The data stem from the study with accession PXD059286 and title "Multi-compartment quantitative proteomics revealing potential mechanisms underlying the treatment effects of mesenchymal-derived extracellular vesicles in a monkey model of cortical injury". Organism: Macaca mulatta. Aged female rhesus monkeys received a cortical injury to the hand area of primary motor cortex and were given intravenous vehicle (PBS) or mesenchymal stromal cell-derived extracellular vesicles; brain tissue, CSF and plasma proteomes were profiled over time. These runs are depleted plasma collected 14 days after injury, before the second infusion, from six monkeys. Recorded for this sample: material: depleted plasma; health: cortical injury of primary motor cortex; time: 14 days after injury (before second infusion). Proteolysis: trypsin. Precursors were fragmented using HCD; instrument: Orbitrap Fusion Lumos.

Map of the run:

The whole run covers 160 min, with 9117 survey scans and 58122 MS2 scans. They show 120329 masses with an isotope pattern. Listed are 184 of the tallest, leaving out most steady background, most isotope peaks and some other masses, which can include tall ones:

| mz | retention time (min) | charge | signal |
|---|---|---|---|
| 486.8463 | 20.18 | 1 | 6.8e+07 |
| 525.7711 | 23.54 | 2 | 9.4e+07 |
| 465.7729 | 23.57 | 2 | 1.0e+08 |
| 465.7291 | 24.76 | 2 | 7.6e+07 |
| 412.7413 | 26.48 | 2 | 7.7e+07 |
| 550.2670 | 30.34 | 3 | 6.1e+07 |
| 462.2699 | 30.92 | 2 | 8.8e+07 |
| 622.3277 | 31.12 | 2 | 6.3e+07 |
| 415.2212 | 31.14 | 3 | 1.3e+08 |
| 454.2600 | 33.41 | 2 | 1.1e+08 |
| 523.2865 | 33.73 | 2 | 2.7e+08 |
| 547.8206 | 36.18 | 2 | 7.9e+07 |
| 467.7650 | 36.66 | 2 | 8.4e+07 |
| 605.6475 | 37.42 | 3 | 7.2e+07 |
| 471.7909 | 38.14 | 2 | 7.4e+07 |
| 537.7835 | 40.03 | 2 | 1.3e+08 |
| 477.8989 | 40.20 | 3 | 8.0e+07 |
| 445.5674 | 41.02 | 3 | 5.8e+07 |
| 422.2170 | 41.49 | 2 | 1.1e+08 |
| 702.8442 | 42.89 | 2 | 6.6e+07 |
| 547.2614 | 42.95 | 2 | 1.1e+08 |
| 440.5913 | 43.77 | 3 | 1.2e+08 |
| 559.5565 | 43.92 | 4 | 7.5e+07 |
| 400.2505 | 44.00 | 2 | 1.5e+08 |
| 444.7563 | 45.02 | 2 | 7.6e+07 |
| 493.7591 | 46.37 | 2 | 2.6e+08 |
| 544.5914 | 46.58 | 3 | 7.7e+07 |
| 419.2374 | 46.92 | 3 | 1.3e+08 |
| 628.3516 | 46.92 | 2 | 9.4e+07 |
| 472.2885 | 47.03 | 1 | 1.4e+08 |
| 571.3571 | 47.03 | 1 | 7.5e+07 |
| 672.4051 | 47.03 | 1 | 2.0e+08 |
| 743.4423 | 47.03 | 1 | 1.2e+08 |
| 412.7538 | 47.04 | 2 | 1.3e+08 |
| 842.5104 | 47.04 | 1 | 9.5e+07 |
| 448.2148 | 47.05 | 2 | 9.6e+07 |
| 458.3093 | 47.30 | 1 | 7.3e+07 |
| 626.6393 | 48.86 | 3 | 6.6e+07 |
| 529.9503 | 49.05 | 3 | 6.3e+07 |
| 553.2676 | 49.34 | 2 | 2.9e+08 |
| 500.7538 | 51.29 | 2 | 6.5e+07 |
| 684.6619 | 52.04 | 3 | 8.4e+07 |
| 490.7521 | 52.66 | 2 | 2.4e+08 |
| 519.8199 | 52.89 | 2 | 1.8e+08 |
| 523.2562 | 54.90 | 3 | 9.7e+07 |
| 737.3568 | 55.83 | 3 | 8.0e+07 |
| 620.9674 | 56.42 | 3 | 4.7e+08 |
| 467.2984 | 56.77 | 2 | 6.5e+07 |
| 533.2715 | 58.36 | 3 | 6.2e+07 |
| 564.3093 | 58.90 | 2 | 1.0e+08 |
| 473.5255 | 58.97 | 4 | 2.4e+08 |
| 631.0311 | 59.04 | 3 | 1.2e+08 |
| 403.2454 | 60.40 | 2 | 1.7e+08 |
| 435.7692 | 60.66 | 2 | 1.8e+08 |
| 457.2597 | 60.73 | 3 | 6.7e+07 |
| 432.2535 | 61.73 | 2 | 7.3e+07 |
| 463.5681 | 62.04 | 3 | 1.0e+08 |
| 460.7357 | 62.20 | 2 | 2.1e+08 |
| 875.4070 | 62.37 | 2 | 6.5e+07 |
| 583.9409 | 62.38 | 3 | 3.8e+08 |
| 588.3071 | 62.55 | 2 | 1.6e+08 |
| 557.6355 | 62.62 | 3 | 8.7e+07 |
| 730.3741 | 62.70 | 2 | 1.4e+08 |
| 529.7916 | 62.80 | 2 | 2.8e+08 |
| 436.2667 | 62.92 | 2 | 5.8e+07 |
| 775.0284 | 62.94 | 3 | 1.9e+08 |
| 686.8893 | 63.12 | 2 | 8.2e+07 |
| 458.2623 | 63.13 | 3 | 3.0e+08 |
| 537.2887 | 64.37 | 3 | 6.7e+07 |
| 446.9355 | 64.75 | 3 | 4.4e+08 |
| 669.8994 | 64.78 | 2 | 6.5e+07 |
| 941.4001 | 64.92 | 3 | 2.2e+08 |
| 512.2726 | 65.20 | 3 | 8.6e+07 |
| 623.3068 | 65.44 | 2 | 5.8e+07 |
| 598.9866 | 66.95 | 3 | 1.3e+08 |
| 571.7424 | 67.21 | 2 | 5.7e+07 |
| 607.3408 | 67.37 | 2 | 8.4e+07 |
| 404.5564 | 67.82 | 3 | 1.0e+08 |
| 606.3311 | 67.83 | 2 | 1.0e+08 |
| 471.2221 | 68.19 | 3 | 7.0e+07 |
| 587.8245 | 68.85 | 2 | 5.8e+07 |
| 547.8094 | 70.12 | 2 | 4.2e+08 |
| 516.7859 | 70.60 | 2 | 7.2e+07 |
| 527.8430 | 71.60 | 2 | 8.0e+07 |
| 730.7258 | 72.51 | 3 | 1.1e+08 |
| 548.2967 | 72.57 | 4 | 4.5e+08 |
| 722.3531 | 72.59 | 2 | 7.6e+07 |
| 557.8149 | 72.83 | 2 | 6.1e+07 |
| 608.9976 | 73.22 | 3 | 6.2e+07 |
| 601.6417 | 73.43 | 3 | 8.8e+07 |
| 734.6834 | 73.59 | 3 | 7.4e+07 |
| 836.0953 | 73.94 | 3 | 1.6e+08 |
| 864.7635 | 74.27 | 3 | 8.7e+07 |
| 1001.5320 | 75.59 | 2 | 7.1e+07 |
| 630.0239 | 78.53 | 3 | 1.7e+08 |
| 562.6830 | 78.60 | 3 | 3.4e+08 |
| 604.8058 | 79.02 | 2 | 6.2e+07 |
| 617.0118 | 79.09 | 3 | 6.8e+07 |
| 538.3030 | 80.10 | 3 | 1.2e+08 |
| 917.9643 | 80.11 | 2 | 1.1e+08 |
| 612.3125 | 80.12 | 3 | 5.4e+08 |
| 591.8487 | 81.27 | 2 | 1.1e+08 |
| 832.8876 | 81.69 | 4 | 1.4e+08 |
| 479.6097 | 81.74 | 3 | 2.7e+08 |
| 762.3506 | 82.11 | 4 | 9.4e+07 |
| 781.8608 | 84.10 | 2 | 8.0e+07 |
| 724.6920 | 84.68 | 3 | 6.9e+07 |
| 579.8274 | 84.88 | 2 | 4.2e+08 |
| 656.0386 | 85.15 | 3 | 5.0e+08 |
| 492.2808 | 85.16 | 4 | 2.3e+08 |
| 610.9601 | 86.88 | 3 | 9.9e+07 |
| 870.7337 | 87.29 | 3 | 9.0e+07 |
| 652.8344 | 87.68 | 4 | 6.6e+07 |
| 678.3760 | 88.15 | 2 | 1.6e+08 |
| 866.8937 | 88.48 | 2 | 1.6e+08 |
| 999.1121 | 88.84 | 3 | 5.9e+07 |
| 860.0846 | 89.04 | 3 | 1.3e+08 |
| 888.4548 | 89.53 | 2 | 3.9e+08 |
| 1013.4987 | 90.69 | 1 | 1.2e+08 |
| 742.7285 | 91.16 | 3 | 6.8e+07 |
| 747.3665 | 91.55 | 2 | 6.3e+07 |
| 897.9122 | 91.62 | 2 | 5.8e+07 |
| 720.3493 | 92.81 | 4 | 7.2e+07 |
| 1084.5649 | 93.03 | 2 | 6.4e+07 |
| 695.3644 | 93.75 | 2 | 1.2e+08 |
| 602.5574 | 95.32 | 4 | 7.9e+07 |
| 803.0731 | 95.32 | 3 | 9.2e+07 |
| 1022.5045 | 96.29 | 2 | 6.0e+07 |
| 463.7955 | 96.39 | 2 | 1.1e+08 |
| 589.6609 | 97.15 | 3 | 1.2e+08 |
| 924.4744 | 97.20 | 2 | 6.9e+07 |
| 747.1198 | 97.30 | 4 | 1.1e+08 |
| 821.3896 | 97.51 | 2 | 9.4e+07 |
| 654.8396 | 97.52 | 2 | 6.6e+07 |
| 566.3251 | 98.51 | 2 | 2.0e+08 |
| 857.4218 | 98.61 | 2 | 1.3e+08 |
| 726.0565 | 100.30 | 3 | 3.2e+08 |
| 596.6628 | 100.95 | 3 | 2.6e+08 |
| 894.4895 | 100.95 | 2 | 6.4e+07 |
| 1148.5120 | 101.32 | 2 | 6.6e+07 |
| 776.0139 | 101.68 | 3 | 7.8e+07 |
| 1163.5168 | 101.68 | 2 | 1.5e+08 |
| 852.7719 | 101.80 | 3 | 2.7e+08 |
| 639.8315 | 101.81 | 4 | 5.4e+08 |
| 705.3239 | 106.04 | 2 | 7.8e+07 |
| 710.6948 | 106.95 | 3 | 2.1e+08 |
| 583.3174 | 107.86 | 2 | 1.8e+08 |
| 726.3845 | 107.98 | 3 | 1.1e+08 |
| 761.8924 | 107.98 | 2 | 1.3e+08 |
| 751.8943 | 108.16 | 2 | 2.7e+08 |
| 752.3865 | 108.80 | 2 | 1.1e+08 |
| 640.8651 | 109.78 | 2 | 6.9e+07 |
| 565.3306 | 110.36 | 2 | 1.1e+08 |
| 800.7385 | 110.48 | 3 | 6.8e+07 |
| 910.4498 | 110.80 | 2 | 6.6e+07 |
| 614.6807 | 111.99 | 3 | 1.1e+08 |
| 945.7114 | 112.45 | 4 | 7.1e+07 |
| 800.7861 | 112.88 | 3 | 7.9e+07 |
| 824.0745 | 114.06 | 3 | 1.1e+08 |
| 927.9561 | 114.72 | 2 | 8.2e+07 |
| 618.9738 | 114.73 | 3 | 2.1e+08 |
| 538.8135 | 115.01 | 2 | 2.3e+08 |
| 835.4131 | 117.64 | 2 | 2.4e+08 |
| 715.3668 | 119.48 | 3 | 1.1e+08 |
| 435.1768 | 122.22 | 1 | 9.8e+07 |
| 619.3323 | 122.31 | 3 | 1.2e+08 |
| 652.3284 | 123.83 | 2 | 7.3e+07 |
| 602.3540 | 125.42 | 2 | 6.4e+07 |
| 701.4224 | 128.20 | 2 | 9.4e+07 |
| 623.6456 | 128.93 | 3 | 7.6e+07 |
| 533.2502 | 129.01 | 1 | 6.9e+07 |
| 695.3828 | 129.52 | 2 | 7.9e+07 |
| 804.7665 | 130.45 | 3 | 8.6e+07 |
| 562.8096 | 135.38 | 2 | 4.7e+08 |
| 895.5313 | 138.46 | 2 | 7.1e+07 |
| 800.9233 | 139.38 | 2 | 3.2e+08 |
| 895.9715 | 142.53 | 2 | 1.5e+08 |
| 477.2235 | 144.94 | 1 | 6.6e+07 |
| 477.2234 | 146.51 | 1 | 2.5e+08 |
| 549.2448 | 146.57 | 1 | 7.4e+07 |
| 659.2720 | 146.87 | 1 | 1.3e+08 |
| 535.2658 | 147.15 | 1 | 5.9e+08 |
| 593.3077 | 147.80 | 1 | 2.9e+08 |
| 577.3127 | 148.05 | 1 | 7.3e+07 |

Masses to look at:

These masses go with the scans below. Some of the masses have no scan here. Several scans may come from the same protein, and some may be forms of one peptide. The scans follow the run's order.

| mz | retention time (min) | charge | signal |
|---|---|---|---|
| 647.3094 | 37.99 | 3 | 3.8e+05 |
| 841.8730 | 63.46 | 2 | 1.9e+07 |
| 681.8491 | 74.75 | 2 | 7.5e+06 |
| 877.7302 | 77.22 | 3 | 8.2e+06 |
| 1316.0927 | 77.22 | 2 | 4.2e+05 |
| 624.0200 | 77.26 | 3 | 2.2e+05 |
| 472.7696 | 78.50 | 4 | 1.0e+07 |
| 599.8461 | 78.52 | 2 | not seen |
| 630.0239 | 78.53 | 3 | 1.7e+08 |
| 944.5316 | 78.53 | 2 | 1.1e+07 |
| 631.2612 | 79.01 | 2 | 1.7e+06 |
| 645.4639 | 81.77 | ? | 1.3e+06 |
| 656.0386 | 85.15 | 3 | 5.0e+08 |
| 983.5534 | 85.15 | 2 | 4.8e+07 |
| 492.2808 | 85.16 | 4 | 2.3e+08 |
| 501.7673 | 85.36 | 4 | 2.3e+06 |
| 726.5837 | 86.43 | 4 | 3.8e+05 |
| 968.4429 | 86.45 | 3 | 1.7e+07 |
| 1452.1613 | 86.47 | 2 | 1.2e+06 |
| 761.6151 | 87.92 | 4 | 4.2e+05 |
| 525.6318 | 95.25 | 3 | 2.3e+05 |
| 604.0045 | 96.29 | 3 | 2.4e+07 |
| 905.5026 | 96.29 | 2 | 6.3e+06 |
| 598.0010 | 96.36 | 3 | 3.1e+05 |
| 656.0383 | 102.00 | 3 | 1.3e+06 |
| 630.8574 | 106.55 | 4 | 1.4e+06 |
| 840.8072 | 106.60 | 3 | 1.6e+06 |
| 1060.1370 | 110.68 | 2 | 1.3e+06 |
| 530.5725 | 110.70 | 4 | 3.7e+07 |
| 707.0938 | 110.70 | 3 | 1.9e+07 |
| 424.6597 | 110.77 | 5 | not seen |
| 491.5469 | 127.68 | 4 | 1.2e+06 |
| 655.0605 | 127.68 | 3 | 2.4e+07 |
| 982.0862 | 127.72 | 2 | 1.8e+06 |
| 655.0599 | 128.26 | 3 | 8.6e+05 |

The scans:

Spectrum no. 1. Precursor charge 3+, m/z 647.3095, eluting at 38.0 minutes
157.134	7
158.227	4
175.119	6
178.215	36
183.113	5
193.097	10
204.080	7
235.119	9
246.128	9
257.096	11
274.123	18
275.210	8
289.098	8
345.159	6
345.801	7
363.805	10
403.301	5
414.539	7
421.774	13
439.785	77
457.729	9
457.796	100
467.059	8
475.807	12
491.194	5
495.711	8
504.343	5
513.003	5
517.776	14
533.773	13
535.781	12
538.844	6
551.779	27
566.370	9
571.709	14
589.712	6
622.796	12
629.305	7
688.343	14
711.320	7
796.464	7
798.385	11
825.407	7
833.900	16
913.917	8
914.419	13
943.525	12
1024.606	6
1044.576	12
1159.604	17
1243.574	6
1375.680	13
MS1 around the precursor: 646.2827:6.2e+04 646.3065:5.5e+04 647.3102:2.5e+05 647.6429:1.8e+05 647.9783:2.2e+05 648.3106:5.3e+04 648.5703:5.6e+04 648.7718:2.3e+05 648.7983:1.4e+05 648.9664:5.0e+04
Assignments:
275.21  y2 +KK
403.30  y3 +K
566.37  y4 +Y
796.46  y6 +TE
943.53  y7 +F
1044.58  y8 +T
1159.60  y9 +N(+0.98)
1375.68  y11 +SE
688.34  y11++
798.39  y13++ +GY
833.90  y14++ +A
913.92  y15++ +C(+57.02)
274.12  b2 +LC(+57.02)
345.16  b3 +A
246.13  a2
289.10  internal C(+57.02)AG
914.42  y15++ 13C
First choice: LC(+57.02)AGYSEN(+0.98)TFTEYKKK
Probability: 99%

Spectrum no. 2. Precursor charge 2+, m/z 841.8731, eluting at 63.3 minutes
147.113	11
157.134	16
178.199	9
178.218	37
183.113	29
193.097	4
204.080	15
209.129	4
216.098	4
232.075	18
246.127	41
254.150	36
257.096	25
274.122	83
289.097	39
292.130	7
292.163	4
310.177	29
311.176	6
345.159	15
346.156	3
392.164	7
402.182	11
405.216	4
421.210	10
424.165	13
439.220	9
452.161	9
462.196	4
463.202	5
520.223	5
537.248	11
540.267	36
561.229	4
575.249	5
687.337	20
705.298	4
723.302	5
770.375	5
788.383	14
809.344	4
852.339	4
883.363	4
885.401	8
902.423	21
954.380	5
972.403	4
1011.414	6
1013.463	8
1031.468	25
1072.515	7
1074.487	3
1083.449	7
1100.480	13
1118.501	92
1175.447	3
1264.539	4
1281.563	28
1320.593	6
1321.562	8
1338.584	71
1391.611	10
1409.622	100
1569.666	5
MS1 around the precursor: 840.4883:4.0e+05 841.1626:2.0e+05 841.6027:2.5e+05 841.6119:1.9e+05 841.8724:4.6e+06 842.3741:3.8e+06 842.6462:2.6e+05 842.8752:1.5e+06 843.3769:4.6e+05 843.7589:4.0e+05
Compared with scan 1, this peptide measures about 257.18 Da lighter. Recurring here: that scan's b2 and b3. Moved by the same mass: that scan's y9 to 902.42 (y7 here), y11 to 1118.50 (y9 here).
Assignments:
147.11  y1 +K
310.18  y2 +Y
439.22  y3 +E
540.27  y4 +T
687.34  y5 +F
788.38  y6 +T
902.42  y7 +N
1031.47  y8 +E
1118.50  y9 +S
1281.56  y10 +Y
1338.58  y11 +G
1409.62  y12 +A
1569.67  y13 +C(+57.02)
274.12  b2 +LC(+57.02)
345.16  b3 +A
402.18  b4 +G
421.21  y3-H2O
770.38  y6-H2O
885.40  y7-NH3
1013.46  y8-H2O
1100.48  y9-H2O
1264.54  y10-NH3
1321.56  y11-NH3
1391.61  y12-H2O
246.13  a2
204.08  internal C(+57.02)A-CO
216.10  internal NT
232.08  internal C(+57.02)A
289.10  internal C(+57.02)AG
292.13  internal AGY
452.16  internal C(+57.02)AGY
First choice: LC(+57.02)AGYSENTFTEYK
Probability: 99%

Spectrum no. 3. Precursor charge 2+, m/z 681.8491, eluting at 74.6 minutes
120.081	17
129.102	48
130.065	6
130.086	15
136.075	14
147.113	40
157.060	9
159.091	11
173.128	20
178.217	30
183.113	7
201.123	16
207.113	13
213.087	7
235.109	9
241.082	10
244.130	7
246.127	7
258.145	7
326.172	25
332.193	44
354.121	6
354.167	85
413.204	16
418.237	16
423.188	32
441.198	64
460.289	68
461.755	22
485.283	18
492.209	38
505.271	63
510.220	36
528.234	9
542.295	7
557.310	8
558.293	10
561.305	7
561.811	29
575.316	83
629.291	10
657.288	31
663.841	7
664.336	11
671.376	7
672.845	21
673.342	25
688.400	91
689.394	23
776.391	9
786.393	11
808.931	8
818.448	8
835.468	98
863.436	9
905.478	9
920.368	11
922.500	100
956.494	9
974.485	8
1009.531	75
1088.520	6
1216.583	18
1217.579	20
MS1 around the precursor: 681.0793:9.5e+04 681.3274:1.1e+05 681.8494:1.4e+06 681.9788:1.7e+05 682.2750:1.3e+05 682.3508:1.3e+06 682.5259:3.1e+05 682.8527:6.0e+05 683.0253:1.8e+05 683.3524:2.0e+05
Assignments:
147.11  y1 +K
332.19  y3 +GQ
460.29  y4 +K
575.32  y5 +D
688.40  y6 +I
835.47  y7 +F
418.24  y7++
922.50  y8 +S
461.76  y8++
1009.53  y9 +S
505.27  y9++
561.81  y10++ +L
241.08  b2 +(-17.03)-QE
354.17  b3 +L
441.20  b4 +S
528.23  b5 +S
1088.52  b10
1216.58  b11 +Q
129.10  y1-H2O
130.09  y1-NH3
258.15  y2-NH3
557.31  y5-H2O
558.29  y5-NH3
671.38  y6-NH3
818.45  y7-NH3
905.48  y8-NH3
423.19  b4-H2O
510.22  b5-H2O
657.29  b6-H2O
213.09  a2
326.17  a3
413.20  a4
672.85  p-H2O++
673.34  p-NH3++
173.13  internal LS-CO
183.11  internal LS-H2O
201.12  internal LS
207.11  internal SF-CO
235.11  internal SF
244.13  internal DK
120.08  imm. F
1217.58  b11 13C
First choice: (-17.03)-QELSSFIDKGQK
Probability: 99%

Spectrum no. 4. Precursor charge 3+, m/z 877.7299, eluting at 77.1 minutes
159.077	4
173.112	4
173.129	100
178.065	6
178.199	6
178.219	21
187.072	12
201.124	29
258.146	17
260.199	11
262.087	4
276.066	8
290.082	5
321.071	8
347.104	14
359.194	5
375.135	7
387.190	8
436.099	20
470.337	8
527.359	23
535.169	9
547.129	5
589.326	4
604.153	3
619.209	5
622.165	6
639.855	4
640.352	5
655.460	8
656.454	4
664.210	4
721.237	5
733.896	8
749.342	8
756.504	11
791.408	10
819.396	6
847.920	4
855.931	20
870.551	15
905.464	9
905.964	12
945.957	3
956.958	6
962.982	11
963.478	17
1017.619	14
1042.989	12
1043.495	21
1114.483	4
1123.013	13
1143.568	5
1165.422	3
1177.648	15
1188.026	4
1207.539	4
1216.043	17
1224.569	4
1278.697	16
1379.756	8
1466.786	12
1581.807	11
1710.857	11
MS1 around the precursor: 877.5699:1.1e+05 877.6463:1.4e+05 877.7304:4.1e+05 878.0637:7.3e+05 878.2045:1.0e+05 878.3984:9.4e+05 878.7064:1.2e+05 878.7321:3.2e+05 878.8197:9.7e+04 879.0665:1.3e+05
Assignments:
260.20  y2 +LK
470.34  y4 +PL
527.36  y5 +G
655.46  y6 +K
756.50  y7 +T
870.55  y8 +N
1017.62  y9 +F
1177.65  y10 +C(+57.02)
589.33  y10++
1278.70  y11 +T
639.86  y11++
1379.76  y12 +T
1466.79  y13 +S
733.90  y13++
1581.81  y14 +D
791.41  y14++
1710.86  y15 +E
855.93  y15++
905.46  y16++ +V
962.98  y17++ +D
1042.99  y18++ +C(+57.02)
1123.01  y19++ +C(+57.02)
1216.04  y21++ +GE
201.12  b2 +SL
258.15  b3 +G
387.19  b4 +E
1165.42  b10
1114.48  y19-NH3++
1207.54  y21-NH3++
173.13  a2
359.19  a4
159.08  internal GE-CO
187.07  internal GE
262.09  internal TC(+57.02)
276.07  internal C(+57.02)D
290.08  internal EC(+57.02)
321.07  internal C(+57.02)C(+57.02)
347.10  internal GEC(+57.02)
375.14  internal C(+57.02)DV
436.10  internal C(+57.02)C(+57.02)D
535.17  internal C(+57.02)C(+57.02)DV
640.35  y11++ 13C
905.96  y16++ 13C
963.48  y17++ 13C
1043.50  y18++ 13C
First choice: SLGEC(+57.02)C(+57.02)DVEDSTTC(+57.02)FNTKGPLLK
Probability: 99%

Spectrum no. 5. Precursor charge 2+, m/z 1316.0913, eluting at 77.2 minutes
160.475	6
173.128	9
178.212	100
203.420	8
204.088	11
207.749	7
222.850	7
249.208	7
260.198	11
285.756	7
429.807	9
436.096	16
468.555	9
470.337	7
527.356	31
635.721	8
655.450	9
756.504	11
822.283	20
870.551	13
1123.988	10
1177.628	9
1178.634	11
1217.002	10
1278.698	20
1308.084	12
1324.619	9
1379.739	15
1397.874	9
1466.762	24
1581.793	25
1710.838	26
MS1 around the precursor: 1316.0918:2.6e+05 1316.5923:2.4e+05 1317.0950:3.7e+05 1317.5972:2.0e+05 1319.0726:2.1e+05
Same neutral mass as scan 4, in a different charge state and at about the same time. Shared peaks include that scan's y7, y8, y10, y11, y12, y13, y14 and y15.
Assignments:
260.20  y2 +LK
470.34  y4 +PL
527.36  y5 +G
655.45  y6 +K
756.50  y7 +T
870.55  y8 +N
1177.63  y10 +C(+57.02)F
1278.70  y11 +T
1379.74  y12 +T
1466.76  y13 +S
1581.79  y14 +D
1710.84  y15 +E
822.28  b7
173.13  a2
436.10  internal C(+57.02)C(+57.02)D
1178.63  y10 13C
First choice: SLGEC(+57.02)C(+57.02)DVEDSTTC(+57.02)FNTKGPLLK
Probability: 99%

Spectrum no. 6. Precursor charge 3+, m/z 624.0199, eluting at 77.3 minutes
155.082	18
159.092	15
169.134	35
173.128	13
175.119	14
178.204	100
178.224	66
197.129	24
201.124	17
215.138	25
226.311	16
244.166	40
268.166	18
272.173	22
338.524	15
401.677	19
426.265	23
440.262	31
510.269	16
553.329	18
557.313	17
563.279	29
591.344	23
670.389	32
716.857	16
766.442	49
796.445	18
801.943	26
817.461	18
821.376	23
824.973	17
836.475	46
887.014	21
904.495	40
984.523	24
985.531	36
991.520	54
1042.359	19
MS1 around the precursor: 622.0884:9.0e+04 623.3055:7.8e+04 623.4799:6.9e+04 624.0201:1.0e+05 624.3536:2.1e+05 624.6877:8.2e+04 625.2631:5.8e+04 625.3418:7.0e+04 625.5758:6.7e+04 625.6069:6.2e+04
Assignments:
557.31  y5
670.39  y6 +I
817.46  y7 +F
904.50  y8 +S
991.52  y9 +S
801.94  y14++
155.08  b2 +GP
268.17  b3 +L
766.44  b7
440.26  b8++ +L
First choice: GPLLKQELSSFID(-18.01)KGQK
Probability: 80%
Could also be: other - 20%

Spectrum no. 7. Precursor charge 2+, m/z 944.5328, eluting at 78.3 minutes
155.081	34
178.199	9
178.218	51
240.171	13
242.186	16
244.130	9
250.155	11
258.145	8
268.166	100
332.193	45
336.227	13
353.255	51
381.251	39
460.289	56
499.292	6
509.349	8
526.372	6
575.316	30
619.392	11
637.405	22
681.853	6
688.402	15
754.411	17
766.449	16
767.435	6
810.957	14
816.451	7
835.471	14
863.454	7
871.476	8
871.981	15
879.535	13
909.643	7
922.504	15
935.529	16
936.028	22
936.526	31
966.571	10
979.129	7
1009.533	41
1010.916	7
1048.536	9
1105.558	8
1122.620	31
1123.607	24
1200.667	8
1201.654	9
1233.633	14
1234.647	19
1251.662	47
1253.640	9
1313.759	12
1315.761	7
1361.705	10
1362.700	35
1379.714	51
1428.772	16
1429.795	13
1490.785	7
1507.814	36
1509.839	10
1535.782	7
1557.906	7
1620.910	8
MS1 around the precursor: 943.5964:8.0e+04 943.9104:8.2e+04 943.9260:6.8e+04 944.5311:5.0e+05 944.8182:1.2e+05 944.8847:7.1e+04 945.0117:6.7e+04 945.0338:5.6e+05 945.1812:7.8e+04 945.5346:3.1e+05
Relative to scan 3, this peptide measures about 525.37 Da heavier. Recurring here: that scan's y3, y4, y5, y6, y7, y8 and y9. Shifted by that mass: that scan's b2 to 766.45 (b7 here), b3 to 879.54 (b8 here), b4 to 966.57 (b9 here).
Assignments:
332.19  y3 +GQK
460.29  y4 +K
575.32  y5 +D
688.40  y6 +I
835.47  y7 +F
922.50  y8 +S
1009.53  y9 +S
1122.62  y10 +L
1251.66  y11 +E
1379.71  y12 +Q
1507.81  y13 +K
754.41  y13++
1620.91  y14 +L
810.96  y14++
155.08  b2 +GP
268.17  b3 +L
381.25  b4 +L
509.35  b5 +K
637.41  b6 +Q
766.45  b7 +E
879.54  b8 +L
966.57  b9 +S
1200.67  b11 +SF
1313.76  b12 +I
1428.77  b13 +D
871.48  b16++ +KGQ
258.15  y2-NH3
1234.65  y11-NH3
1361.71  y12-H2O
1362.70  y12-NH3
681.85  y12-NH3++
1490.79  y13-NH3
250.16  b3-H2O
619.39  b6-H2O
240.17  a3
353.26  a4
935.53  p-H2O++
936.03  p-NH3++
242.19  internal LK
244.13  internal DK
499.29  internal LKQE
871.98  b16++ 13C
936.53  p-NH3++ 13C
First choice: GPLLKQELSSFIDKGQK
Probability: 99%

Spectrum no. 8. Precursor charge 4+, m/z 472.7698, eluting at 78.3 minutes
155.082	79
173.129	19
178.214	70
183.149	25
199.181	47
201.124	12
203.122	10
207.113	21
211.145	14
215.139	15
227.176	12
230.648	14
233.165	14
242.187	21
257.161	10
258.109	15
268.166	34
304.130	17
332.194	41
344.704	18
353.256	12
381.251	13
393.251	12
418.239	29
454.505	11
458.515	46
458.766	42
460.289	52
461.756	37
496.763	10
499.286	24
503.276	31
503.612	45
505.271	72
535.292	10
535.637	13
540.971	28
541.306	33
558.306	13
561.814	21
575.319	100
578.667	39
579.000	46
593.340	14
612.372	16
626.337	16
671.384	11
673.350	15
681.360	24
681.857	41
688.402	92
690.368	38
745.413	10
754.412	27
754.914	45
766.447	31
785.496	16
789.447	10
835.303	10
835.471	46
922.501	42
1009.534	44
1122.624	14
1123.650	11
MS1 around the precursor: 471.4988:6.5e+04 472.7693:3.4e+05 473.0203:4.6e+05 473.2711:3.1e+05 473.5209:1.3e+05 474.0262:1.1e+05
The same neutral mass as scan 7, in a different charge state and at about the same time. Shared peaks include scan 7's y4, y5, y6, y7, y8, y9, y10 and y13++.
Assignments:
332.19  y3 +GQK
460.29  y4 +K
230.65  y4++
575.32  y5 +D
688.40  y6 +I
344.70  y6++
835.47  y7 +F
418.24  y7++
922.50  y8 +S
461.76  y8++
1009.53  y9 +S
505.27  y9++
1122.62  y10 +L
561.81  y10++
626.34  y11++ +E
690.37  y12++ +Q
754.41  y13++ +K
503.28  y13+++
540.97  y14+++ +L
578.67  y15+++ +L
458.52  y16++++ +P
155.08  b2 +GP
268.17  b3 +L
381.25  b4 +L
766.45  b7 +KQE
257.16  y2-H2O
496.76  y9-NH3++
681.36  y12-H2O++
681.86  y12-NH3++
745.41  y13-H2O++
353.26  a4
173.13  internal LS-CO
183.15  internal PL-CO
199.18  internal LL-CO
201.12  internal LS
211.15  internal PL
227.18  internal LL
242.19  internal LK
258.11  internal QE
499.29  internal LKQE
458.77  y16++++ 13C
503.61  y13+++ 13C
541.31  y14+++ 13C
579.00  y15+++ 13C
754.91  y13++ 13C
First choice: GPLLKQELSSFIDKGQK
Probability: 99%

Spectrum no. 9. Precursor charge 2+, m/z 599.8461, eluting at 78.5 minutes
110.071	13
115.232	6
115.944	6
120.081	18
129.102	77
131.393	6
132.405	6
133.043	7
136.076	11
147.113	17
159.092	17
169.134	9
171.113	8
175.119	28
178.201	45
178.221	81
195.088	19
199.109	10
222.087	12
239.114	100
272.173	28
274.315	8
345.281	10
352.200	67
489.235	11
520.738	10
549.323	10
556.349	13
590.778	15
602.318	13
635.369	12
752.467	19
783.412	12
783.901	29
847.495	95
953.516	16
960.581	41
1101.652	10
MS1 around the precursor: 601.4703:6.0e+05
Assignments:
147.11  y1 +K
847.50  y7
960.58  y8 +L
549.32  y9++ +H
239.11  b2 +TH
352.20  b3 +L
953.52  b8
129.10  y1-H2O
489.24  internal P(+15.99)EVF
602.32  internal P(+15.99)EVFL
110.07  imm. H
120.08  imm. F
First choice: THLP(+15.99)EVFLVK
Probability: 70%
Could also be: other - 30%

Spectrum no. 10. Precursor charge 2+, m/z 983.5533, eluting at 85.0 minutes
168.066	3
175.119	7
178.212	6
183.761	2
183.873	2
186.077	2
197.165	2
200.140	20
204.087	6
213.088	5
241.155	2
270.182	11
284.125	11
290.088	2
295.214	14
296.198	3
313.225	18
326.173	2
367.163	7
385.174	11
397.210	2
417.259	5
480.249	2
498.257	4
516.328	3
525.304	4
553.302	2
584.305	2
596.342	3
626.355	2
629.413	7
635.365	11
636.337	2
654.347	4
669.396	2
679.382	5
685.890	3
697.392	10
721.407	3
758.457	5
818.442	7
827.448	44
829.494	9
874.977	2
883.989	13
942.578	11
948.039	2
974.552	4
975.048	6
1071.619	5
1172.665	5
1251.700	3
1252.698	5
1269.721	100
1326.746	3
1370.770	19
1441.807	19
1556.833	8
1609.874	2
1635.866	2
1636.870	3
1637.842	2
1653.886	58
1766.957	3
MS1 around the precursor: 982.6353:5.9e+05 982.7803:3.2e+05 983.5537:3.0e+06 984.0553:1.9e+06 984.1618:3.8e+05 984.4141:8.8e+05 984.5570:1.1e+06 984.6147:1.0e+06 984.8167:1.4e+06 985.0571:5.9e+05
Assignments:
175.12  y1 +R
417.26  y3 +NK
516.33  y4 +V
629.41  y5 +L
758.46  y6 +E
829.49  y7 +A
942.58  y8 +L
1071.62  y9 +E
1172.67  y10 +T
1269.72  y11 +P
635.37  y11++
1370.77  y12 +T
685.89  y12++
1441.81  y13 +A
721.41  y13++
1556.83  y14 +D
1653.89  y15 +P
827.45  y15++
1766.96  y16 +L
883.99  y16++
948.04  y17++ +K
200.14  b2 +AK
313.23  b3 +L
525.30  b5 +PD
596.34  b6 +A
697.39  b7 +T
1251.70  y11-H2O
1252.70  y11-NH3
626.36  y11-H2O++
1635.87  y15-H2O
1636.87  y15-NH3
818.44  y15-H2O++
874.98  y16-H2O++
295.21  b3-H2O
296.20  b3-NH3
679.38  b7-H2O
669.40  a7
974.55  p-H2O++
975.05  p-NH3++
213.09  internal PD
284.13  internal PDA
326.17  internal LPD
385.17  internal PDAT
397.21  internal LPDA
First choice: AKLPDATPTELAELVNKR
Probability: 99%

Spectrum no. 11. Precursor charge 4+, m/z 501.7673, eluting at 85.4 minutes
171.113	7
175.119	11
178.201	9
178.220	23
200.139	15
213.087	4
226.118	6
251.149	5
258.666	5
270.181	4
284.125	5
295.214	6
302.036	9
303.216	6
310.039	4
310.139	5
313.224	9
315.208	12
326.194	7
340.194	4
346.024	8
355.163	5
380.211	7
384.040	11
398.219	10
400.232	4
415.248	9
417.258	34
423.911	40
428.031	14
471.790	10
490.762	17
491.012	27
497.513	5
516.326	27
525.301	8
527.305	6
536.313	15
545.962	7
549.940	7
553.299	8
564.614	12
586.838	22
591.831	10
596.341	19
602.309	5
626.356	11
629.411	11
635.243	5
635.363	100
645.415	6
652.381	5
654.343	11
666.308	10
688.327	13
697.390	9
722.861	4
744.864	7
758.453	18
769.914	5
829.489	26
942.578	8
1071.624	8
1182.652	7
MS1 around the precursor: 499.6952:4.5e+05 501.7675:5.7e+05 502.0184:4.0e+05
Assignments: no ion series assigned
First choice: not identified

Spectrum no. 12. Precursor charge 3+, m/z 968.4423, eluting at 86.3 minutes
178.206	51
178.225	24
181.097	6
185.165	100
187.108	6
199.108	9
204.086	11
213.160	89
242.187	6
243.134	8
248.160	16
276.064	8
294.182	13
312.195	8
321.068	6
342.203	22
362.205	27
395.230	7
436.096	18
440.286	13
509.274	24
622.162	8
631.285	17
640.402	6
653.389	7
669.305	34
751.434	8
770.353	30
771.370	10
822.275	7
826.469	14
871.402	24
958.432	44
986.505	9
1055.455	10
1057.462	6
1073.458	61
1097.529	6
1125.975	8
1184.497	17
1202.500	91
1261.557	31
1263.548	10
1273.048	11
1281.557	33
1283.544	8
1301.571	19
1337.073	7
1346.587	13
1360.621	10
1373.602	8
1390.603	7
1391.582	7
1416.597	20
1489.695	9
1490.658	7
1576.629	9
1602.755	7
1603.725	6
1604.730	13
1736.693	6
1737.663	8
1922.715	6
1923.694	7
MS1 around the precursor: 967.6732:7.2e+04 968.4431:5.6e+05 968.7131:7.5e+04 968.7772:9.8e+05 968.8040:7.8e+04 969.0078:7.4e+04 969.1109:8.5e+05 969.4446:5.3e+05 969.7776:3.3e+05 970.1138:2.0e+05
Assignments:
248.16  y2 +TK
362.21  y3 +N
509.27  y4 +F
669.31  y5 +C(+57.02)
770.35  y6 +T
871.40  y7 +T
958.43  y8 +S
1073.46  y9 +D
1202.50  y10 +E
1301.57  y11 +V
1416.60  y12 +D
1576.63  y13 +C(+57.02)
1922.72  y16 +GEC(+57.02)
1125.98  y19++ +KSL
1281.56  y22++ +PTL
213.16  b2 +VL
342.20  b3 +E
653.39  b6 +PTL
1602.76  b14
1055.46  y9-H2O
1184.50  y10-H2O
1273.05  y22-NH3++
1337.07  y23-H2O++
185.17  a2
181.10  internal PT-H2O
199.11  internal PT
242.19  internal LK
243.13  internal LE
276.06  internal C(+57.02)D
294.18  internal PTL-H2O
312.20  internal PTL
321.07  internal C(+57.02)C(+57.02)
436.10  internal C(+57.02)C(+57.02)D
440.29  internal PTLK
640.40  internal PTLKSL
First choice: VLEPTLKSLGEC(+57.02)C(+57.02)DVEDSTTC(+57.02)FNTK
Probability: 99%

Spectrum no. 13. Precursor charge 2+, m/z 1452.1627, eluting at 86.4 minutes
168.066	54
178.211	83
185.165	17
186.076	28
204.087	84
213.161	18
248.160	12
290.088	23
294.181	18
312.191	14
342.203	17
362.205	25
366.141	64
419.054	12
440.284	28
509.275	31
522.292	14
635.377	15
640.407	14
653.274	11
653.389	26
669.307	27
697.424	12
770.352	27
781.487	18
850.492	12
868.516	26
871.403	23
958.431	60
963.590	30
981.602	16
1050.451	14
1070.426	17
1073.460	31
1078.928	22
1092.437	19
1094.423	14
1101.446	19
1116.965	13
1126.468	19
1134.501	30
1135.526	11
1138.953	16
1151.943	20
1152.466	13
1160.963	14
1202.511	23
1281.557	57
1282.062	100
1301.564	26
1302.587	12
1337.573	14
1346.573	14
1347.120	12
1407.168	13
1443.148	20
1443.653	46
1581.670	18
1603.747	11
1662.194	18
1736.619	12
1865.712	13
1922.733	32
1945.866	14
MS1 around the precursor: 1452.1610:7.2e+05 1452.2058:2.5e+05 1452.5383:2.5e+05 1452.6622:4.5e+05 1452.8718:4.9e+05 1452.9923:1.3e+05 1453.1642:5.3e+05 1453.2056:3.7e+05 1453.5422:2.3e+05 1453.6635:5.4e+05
Same neutral mass as scan 12, in a different charge state and at about the same time. Shared peaks include scan 12's y6, y7, y8, y9, y10, y11, y16 and y22++.
Assignments:
248.16  y2 +TK
362.21  y3 +N
509.28  y4 +F
669.31  y5 +C(+57.02)
770.35  y6 +T
871.40  y7 +T
958.43  y8 +S
1073.46  y9 +D
1202.51  y10 +E
1301.56  y11 +V
1865.71  y15
1922.73  y16 +G
1281.56  y22++
213.16  b2 +VL
342.20  b3 +E
653.39  b6 +PTL
781.49  b7 +K
868.52  b8 +S
981.60  b9 +L
1945.87  b17
1116.97  y19-H2O++
1337.57  y23-NH3++
522.29  b5-H2O
635.38  b6-H2O
850.49  b8-H2O
963.59  b9-H2O
185.17  a2
1443.15  p-H2O++
1443.65  p-NH3++
294.18  internal PTL-H2O
312.19  internal PTL
640.41  internal PTLKSL
1282.06  y22++ 13C
First choice: VLEPTLKSLGEC(+57.02)C(+57.02)DVEDSTTC(+57.02)FNTK
Probability: 99%

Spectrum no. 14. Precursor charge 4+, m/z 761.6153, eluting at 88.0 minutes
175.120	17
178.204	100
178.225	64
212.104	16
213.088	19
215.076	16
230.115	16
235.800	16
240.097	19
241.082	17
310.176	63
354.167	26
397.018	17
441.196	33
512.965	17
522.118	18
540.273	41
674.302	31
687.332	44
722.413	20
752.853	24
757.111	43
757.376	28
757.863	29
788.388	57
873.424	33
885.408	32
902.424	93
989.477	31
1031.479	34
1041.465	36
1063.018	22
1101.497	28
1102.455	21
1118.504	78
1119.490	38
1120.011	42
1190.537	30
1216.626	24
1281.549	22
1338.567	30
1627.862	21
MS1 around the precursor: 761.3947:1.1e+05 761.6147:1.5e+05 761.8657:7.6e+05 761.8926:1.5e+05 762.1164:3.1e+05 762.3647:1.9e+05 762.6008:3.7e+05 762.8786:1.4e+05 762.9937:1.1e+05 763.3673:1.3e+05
Against scan 2, the neutral mass is about 1360.70 Da heavier. Shared peaks include that scan's y4, y5, y6, y7, y8, y9, y10 and y11.
Assignments:
310.18  y2 +YK
540.27  y4 +TE
687.33  y5 +F
788.39  y6 +T
902.42  y7 +N
1031.48  y8 +E
1118.50  y9 +S
1281.55  y10 +Y
1338.57  y11 +G
1120.01  y19++
885.41  y7-NH3
240.10  b2-H2O
241.08  b2-NH3
354.17  b3-NH3
441.20  b4-NH3
674.30  b6-H2O
873.42  b16-NH3++
1063.02  b19-NH3++
230.12  a2
757.11  p-H2O++++
First choice: QELSSFIDKGQKLC(+57.02)AGYSENTFTEYK
Probability: 90%

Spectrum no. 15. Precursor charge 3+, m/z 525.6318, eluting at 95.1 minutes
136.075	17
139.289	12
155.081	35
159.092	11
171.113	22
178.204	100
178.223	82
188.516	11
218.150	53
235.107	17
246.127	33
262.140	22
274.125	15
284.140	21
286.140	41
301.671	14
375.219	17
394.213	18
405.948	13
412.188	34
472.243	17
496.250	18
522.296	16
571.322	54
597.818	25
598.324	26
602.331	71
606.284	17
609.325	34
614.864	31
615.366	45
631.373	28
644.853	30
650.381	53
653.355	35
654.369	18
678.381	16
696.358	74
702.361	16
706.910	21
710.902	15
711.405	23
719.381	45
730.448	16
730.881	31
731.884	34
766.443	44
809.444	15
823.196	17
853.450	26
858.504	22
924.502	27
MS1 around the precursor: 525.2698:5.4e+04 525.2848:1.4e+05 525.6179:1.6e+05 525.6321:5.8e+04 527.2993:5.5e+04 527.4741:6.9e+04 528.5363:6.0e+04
Relative to scan 8, the neutral mass is about 313.18 Da lighter. Recurring here: that scan's b2 and b7. Moved by the same mass: that scan's y5 to 262.14 (y2 here), y6 to 375.22 (y3 here), y7 to 522.30 (y4 here), y8 to 609.33 (y5 here), y9 to 696.36 (y6 here).
Assignments:
262.14  y2 +DK
375.22  y3 +I
522.30  y4 +F
609.33  y5 +S
696.36  y6 +S
809.44  y7 +L
597.82  y10++ +KQE
654.37  y11++ +L
710.90  y12++ +L
155.08  b2 +GP
766.44  b7
598.32  y10++ 13C
711.41  y12++ 13C
First choice: GPLLKQELSSFIDK
Probability: 99%
Probably mixed in: LGDFPWQVGIKDAK, 3+, precursor 525.29. Ions: b2 171.11, y2 218.15, b3 286.14, y6 631.37, y7 730.45, y8 858.50

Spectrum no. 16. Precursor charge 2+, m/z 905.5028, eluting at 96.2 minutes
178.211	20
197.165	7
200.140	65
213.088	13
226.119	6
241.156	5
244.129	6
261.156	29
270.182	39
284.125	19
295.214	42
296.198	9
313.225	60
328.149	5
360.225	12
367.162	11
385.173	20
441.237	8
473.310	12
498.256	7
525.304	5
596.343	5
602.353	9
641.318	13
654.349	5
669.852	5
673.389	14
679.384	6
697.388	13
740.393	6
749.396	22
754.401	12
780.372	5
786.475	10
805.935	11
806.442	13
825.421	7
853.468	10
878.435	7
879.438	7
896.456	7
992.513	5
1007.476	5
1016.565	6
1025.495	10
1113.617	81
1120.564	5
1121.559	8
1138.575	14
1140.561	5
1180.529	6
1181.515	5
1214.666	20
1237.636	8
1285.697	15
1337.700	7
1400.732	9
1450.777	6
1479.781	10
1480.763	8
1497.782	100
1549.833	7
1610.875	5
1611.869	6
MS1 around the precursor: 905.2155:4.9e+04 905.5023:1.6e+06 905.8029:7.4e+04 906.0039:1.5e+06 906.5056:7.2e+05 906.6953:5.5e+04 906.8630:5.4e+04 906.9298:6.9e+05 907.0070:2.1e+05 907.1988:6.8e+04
Against scan 10, the neutral mass is about 156.10 Da lighter. The peaks in common include that scan's b2, b3, b5, b6 and b7. Moved by the same mass: that scan's y3 to 261.16 (y2 here), y4 to 360.23 (y3 here), y5 to 473.31 (y4 here), y6 to 602.35 (y5 here), y7 to 673.39 (y6 here).
Assignments:
261.16  y2 +NK
360.23  y3 +V
473.31  y4 +L
602.35  y5 +E
673.39  y6 +A
786.48  y7 +L
1016.57  y9 +TE
1113.62  y10 +P
1214.67  y11 +T
1285.70  y12 +A
1400.73  y13 +D
1497.78  y14 +P
749.40  y14++
1610.88  y15 +L
805.94  y15++
200.14  b2 +AK
313.23  b3 +L
525.30  b5 +PD
596.34  b6 +A
697.39  b7 +T
1337.70  b13
1450.78  b14 +L
244.13  y2-NH3
1479.78  y14-H2O
1480.76  y14-NH3
740.39  y14-H2O++
295.21  b3-H2O
296.20  b3-NH3
679.38  b7-H2O
213.09  internal PD
284.13  internal PDA
328.15  internal PTE
385.17  internal PDAT
441.24  internal PTEL
641.32  internal PTELAE
806.44  y15++ 13C
1611.87  y15 13C
First choice: AKLPDATPTELAELVNK
Probability: 99%

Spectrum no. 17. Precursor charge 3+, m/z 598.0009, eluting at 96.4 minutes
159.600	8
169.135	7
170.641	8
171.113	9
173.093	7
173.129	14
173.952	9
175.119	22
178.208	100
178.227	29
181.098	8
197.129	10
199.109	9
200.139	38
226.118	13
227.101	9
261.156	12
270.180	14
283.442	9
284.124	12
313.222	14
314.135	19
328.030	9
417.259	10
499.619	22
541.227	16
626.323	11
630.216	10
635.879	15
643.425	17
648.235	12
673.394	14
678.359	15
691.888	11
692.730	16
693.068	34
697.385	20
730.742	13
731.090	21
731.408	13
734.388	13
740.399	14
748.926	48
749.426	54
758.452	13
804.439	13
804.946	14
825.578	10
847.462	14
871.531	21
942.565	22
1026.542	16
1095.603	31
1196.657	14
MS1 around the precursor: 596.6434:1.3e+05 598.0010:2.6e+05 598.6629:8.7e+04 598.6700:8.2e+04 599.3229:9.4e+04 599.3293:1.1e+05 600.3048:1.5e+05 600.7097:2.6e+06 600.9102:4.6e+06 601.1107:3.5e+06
Assignments:
261.16  y2 +NK
673.39  y6
1095.60  y10
1196.66  y11 +T
740.40  y14++ +PDA
200.14  b2 +AK
313.22  b3 +L
697.39  b7
197.13  b4-NH3++
First choice: AKLPDATPT(-18.01)ELAELVNK
Probability: 25%
Could also be: AKLPDATPTE(-18.01)LAELVNK - 10%; other - 65%

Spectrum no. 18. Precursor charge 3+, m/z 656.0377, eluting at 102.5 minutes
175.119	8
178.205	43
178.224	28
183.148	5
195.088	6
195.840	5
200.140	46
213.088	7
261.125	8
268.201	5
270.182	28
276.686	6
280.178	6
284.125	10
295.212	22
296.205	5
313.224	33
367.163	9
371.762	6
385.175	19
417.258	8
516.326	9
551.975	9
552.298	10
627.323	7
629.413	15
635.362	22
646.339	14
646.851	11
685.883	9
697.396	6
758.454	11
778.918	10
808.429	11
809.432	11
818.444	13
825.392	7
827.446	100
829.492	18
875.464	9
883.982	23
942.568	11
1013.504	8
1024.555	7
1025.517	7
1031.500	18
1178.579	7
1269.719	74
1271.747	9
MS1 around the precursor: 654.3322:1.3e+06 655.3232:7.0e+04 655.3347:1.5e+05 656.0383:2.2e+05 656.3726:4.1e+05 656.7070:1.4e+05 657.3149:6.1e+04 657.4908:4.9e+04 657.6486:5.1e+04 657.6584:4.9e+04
The same neutral mass as scan 10, at another charge, but 18 min later. Shared peaks include scan 10's y6, y7, y8, y11, y11++, y12++, y15++ and y16++.
Assignments:
175.12  y1 +R
417.26  y3 +NK
516.33  y4 +V
629.41  y5 +L
758.45  y6 +E
829.49  y7 +A
942.57  y8 +L
1269.72  y11 +PTE
635.36  y11++
685.88  y12++ +T
778.92  y14++ +DA
827.45  y15++ +P
883.98  y16++ +L
200.14  b2 +AK
313.22  b3 +L
697.40  b7
818.44  y15-H2O++
295.21  b3-H2O
213.09  internal PD
284.13  internal PDA
385.18  internal PDAT
First choice: AKLPDATPTELAELVNKR
Probability: 99%

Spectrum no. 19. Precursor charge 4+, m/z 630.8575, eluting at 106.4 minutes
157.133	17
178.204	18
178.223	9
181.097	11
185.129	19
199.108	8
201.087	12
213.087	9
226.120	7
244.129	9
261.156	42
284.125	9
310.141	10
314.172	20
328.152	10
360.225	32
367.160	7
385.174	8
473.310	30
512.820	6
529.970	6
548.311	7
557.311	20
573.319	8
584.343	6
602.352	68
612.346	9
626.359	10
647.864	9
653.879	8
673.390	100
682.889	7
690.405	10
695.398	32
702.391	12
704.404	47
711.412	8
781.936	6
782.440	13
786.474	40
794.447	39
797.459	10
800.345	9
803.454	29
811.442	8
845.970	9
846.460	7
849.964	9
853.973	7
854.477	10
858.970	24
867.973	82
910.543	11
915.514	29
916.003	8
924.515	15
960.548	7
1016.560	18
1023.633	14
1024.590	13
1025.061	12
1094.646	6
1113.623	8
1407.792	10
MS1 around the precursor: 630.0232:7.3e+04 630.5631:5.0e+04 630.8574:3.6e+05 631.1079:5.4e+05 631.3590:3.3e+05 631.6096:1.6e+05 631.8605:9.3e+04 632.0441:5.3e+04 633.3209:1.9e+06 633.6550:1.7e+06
Against scan 16, this peptide measures about 710.41 Da heavier. Shared peaks include scan 16's y2, y3, y4, y5, y6, y7, y9 and y10. Moved by the same mass: scan 16's b2 to 910.54 (b8 here), b3 to 1023.63 (b9 here), b7 to 1407.79 (b13 here).
Assignments:
261.16  y2 +NK
360.23  y3 +V
473.31  y4 +L
602.35  y5 +E
673.39  y6 +A
786.47  y7 +L
915.51  y8 +E
1016.56  y9 +T
1113.62  y10 +P
557.31  y10++
185.13  b2 +LA
314.17  b3 +E
711.41  b6 +QLR
910.54  b8 +AK
1023.63  b9 +L
653.88  b12++ +PDA
1407.79  b13 +T
704.40  b13++
803.45  b15++ +PT
867.97  b16++ +E
924.52  b17++ +L
244.13  y2-NH3
584.34  y5-H2O
548.31  y10-H2O++
695.40  b13-H2O++
794.45  b15-H2O++
858.97  b16-H2O++
916.00  b17-NH3++
157.13  a2
626.36  p-H2O++++
181.10  internal TP-H2O
199.11  internal TP
201.09  internal AE
213.09  internal PD
284.13  internal PDA
310.14  internal PTE-H2O
328.15  internal PTE
385.17  internal PDAT
First choice: LAEQLRAKLPDATPTELAELVNK
Probability: 99%

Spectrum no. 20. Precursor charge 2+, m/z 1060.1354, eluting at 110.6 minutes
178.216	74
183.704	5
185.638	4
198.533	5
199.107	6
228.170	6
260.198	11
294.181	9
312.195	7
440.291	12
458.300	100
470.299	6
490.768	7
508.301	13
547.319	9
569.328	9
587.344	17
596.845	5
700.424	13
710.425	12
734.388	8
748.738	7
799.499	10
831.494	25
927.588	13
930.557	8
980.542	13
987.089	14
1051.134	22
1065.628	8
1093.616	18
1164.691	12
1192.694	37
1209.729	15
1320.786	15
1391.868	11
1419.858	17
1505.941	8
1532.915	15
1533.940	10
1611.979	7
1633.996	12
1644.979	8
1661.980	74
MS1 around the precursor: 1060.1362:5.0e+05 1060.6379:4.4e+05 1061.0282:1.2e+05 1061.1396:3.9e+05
Assignments:
260.20  y2 +LK
458.30  y4 +PT
587.34  y5 +E
700.42  y6 +L
799.50  y7 +V
927.59  y8 +K
1611.98  y14
508.30  b4
734.39  b6 +PE
980.54  b8 +VF
1093.62  b9 +L
547.32  b9++
1192.69  b10 +V
596.85  b10++
1320.79  b11 +K
1419.86  b12 +V
710.43  b12++
1532.92  b13 +L
1661.98  b14 +E
831.49  b14++
930.56  b16++ +PT
987.09  b17++ +L
440.29  y4-H2O
569.33  y5-H2O
1644.98  b14-NH3
1065.63  a9
1164.69  a10
1391.87  a12
1634.00  a14
1051.13  p-H2O++
199.11  internal PT
228.17  internal VK
294.18  internal PTL-H2O
312.20  internal PTL
470.30  internal KVLE
First choice: RTHLPEVFLVKVLEPTLK
Probability: 99%

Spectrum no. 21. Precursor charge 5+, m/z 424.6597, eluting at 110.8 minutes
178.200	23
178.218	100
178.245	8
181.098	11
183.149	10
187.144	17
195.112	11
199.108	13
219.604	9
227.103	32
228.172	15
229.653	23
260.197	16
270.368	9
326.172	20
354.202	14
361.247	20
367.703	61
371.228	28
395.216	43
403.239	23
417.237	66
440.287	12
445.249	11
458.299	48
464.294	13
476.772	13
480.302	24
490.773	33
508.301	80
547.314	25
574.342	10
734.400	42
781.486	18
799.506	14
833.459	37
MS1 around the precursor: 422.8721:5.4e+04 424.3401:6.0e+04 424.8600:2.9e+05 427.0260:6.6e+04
The same neutral mass as scan 20, in a different charge state and at about the same time. Recurring here: that scan's b4, b6, b9++, y2, y4 and y7.
Assignments:
260.20  y2 +LK
361.25  y3 +T
458.30  y4 +P
229.65  y4++
799.51  y7 +VLE
464.29  y8++ +K
395.22  b3 +RTH
508.30  b4 +L
734.40  b6 +PE
367.70  b6++
833.46  b7 +V
417.24  b7++
490.77  b8++ +F
547.31  b9++ +L
440.29  y4-H2O
781.49  y7-H2O
181.10  internal PT-H2O
199.11  internal PT
227.10  internal PE
228.17  internal VK
326.17  internal PEV
First choice: RTHLPEVFLVKVLEPTLK
Probability: 99%

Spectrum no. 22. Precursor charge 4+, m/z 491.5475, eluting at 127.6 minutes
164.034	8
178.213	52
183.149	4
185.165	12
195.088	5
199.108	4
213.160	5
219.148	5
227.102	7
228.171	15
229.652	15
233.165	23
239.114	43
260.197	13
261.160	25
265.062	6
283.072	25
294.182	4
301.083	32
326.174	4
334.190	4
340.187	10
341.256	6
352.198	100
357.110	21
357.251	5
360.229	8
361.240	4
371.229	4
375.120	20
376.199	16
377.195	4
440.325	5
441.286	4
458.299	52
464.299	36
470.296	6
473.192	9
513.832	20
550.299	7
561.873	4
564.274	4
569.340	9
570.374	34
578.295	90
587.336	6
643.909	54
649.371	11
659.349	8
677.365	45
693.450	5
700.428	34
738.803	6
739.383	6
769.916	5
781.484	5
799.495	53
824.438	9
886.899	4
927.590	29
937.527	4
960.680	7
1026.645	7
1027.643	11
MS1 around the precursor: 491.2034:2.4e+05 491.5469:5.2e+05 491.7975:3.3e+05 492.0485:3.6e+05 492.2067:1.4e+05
Relative to scan 20, the neutral mass is about 156.10 Da lighter. Shared peaks include scan 20's y2, y4, y5, y6, y7 and y8. Shifted by that mass: scan 20's b4 to 352.20 (b3 here), b6 to 578.30 (b5 here), b8 to 824.44 (b7 here).
Assignments:
260.20  y2 +LK
458.30  y4 +PT
229.65  y4++
587.34  y5 +E
700.43  y6 +L
799.50  y7 +V
927.59  y8 +K
464.30  y8++
513.83  y9++ +V
570.37  y10++ +L
643.91  y11++ +F
693.45  y12++ +V
239.11  b2 +TH
352.20  b3 +L
578.30  b5 +PE
677.37  b6 +V
824.44  b7 +F
781.48  y7-H2O
334.19  b3-H2O
659.35  b6-H2O
550.30  a5
649.37  a6
185.17  internal LV-CO
199.11  internal PT
213.16  internal LV
227.10  internal PE
228.17  internal VK
233.17  internal FL-CO
261.16  internal FL
326.17  internal PEV
340.19  internal LPE
341.26  internal LVK
360.23  internal VFL
440.33  internal LVKV
470.30  internal KVLE
First choice: THLPEVFLVKVLEPTLK
Probability: 99%

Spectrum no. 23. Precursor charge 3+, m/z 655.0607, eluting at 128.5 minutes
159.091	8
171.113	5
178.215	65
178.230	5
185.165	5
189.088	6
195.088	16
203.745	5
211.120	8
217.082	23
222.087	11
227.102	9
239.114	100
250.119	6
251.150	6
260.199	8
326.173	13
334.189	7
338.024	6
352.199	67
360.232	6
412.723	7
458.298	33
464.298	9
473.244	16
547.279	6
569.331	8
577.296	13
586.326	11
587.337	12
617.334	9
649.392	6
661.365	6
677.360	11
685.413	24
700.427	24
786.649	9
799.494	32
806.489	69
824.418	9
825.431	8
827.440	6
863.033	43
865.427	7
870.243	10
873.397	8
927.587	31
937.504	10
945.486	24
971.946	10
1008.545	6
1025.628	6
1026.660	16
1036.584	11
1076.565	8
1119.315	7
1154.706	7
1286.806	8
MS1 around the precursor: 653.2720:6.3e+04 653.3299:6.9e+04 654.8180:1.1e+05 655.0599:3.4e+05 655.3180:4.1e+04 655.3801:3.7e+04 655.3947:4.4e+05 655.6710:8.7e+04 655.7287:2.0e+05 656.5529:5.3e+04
The same neutral mass as scan 22, at another charge. The peaks in common include scan 22's b6, y2, y4, y5, y6, y7, y8 and y8++.
Assignments:
260.20  y2 +LK
458.30  y4 +PT
587.34  y5 +E
700.43  y6 +L
799.49  y7 +V
927.59  y8 +K
464.30  y8++
1026.66  y9 +V
1286.81  y11 +FL
806.49  y14++ +PEV
863.03  y15++ +L
239.11  b2 +TH
352.20  b3 +L
677.36  b6 +PEV
412.72  b7++ +F
937.50  b8 +L
1036.58  b9 +V
569.33  y5-H2O
334.19  b3-H2O
211.12  a2
649.39  p-NH3+++
227.10  internal PE
251.15  internal HL
326.17  internal PEV
360.23  internal VFL
473.24  internal PEVF
586.33  internal PEVFL
First choice: THLPEVFLVKVLEPTLK
Probability: 99%

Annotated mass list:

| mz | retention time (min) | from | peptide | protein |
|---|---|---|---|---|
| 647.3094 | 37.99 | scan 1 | LC(+57.02)AGYSEN(+0.98)TFTEYKKK | Vitamin D-binding protein (G7MT44) |
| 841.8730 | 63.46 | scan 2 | LC(+57.02)AGYSENTFTEYK | Vitamin D-binding protein (G7MT44) |
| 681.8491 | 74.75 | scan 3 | (-17.03)-QELSSFIDKGQK | Vitamin D-binding protein (G7MT44) |
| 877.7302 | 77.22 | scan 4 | SLGEC(+57.02)C(+57.02)DVEDSTTC(+57.02)FNTKGPLLK | Vitamin D-binding protein (G7MT44) |
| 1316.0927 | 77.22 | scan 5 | SLGEC(+57.02)C(+57.02)DVEDSTTC(+57.02)FNTKGPLLK | Vitamin D-binding protein (G7MT44) |
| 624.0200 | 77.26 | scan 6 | GPLLKQELSSFID(-18.01)KGQK (uncertain) | Vitamin D-binding protein (G7MT44), if the peptide is right |
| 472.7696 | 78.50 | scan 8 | GPLLKQELSSFIDKGQK | Vitamin D-binding protein (G7MT44) |
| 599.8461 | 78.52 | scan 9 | THLP(+15.99)EVFLVK (uncertain) | Vitamin D-binding protein (G7MT44), if the peptide is right |
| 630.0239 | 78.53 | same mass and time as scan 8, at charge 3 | GPLLKQELSSFIDKGQK | Vitamin D-binding protein (G7MT44) |
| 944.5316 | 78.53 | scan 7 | GPLLKQELSSFIDKGQK | Vitamin D-binding protein (G7MT44) |
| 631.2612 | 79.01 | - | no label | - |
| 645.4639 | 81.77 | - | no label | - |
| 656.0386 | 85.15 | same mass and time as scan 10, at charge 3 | AKLPDATPTELAELVNKR | Vitamin D-binding protein (G7MT44) |
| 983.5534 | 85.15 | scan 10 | AKLPDATPTELAELVNKR | Vitamin D-binding protein (G7MT44) |
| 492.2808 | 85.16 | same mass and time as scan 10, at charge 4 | AKLPDATPTELAELVNKR | Vitamin D-binding protein (G7MT44) |
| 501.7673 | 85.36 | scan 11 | no label | - |
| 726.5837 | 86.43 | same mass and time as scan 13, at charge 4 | VLEPTLKSLGEC(+57.02)C(+57.02)DVEDSTTC(+57.02)FNTK | Vitamin D-binding protein (G7MT44) |
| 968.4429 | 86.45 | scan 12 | VLEPTLKSLGEC(+57.02)C(+57.02)DVEDSTTC(+57.02)FNTK | Vitamin D-binding protein (G7MT44) |
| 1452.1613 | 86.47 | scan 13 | VLEPTLKSLGEC(+57.02)C(+57.02)DVEDSTTC(+57.02)FNTK | Vitamin D-binding protein (G7MT44) |
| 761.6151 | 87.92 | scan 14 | QELSSFIDKGQKLC(+57.02)AGYSENTFTEYK | Vitamin D-binding protein (G7MT44) |
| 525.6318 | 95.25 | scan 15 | GPLLKQELSSFIDK | Vitamin D-binding protein (G7MT44) |
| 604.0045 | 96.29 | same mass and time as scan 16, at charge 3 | AKLPDATPTELAELVNK | Vitamin D-binding protein (G7MT44) |
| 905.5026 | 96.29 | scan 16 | AKLPDATPTELAELVNK | Vitamin D-binding protein (G7MT44) |
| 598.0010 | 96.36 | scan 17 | AKLPDATPT(-18.01)ELAELVNK (only a guess) | Vitamin D-binding protein (G7MT44), if the peptide is right |
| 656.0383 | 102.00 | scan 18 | AKLPDATPTELAELVNKR | Vitamin D-binding protein (G7MT44) |
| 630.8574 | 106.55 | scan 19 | LAEQLRAKLPDATPTELAELVNK | Vitamin D-binding protein (G7MT44) |
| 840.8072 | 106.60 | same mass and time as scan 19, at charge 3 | LAEQLRAKLPDATPTELAELVNK | Vitamin D-binding protein (G7MT44) |
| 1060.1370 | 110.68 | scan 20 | RTHLPEVFLVKVLEPTLK | Vitamin D-binding protein (G7MT44) |
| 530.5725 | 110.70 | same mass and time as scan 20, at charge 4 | RTHLPEVFLVKVLEPTLK | Vitamin D-binding protein (G7MT44) |
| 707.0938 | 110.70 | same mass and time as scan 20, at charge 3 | RTHLPEVFLVKVLEPTLK | Vitamin D-binding protein (G7MT44) |
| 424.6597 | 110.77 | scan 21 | RTHLPEVFLVKVLEPTLK | Vitamin D-binding protein (G7MT44) |
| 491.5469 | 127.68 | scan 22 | THLPEVFLVKVLEPTLK | Vitamin D-binding protein (G7MT44) |
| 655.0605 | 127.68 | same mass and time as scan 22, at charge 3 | THLPEVFLVKVLEPTLK | Vitamin D-binding protein (G7MT44) |
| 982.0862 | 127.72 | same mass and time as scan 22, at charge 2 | THLPEVFLVKVLEPTLK | Vitamin D-binding protein (G7MT44) |
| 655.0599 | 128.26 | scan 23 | THLPEVFLVKVLEPTLK | Vitamin D-binding protein (G7MT44) |

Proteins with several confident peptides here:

- Scans 1, 2, 3, 4, 5, 7, 8, 10, 12, 13, 14, 15, 16, 18, 19, 20, 21, 22 and 23: 13 peptides of Vitamin D-binding protein (GC, G7MT44). These scans cover residues 369-461 of its 490 residues. Scans 6, 9 and 17 may belong here too.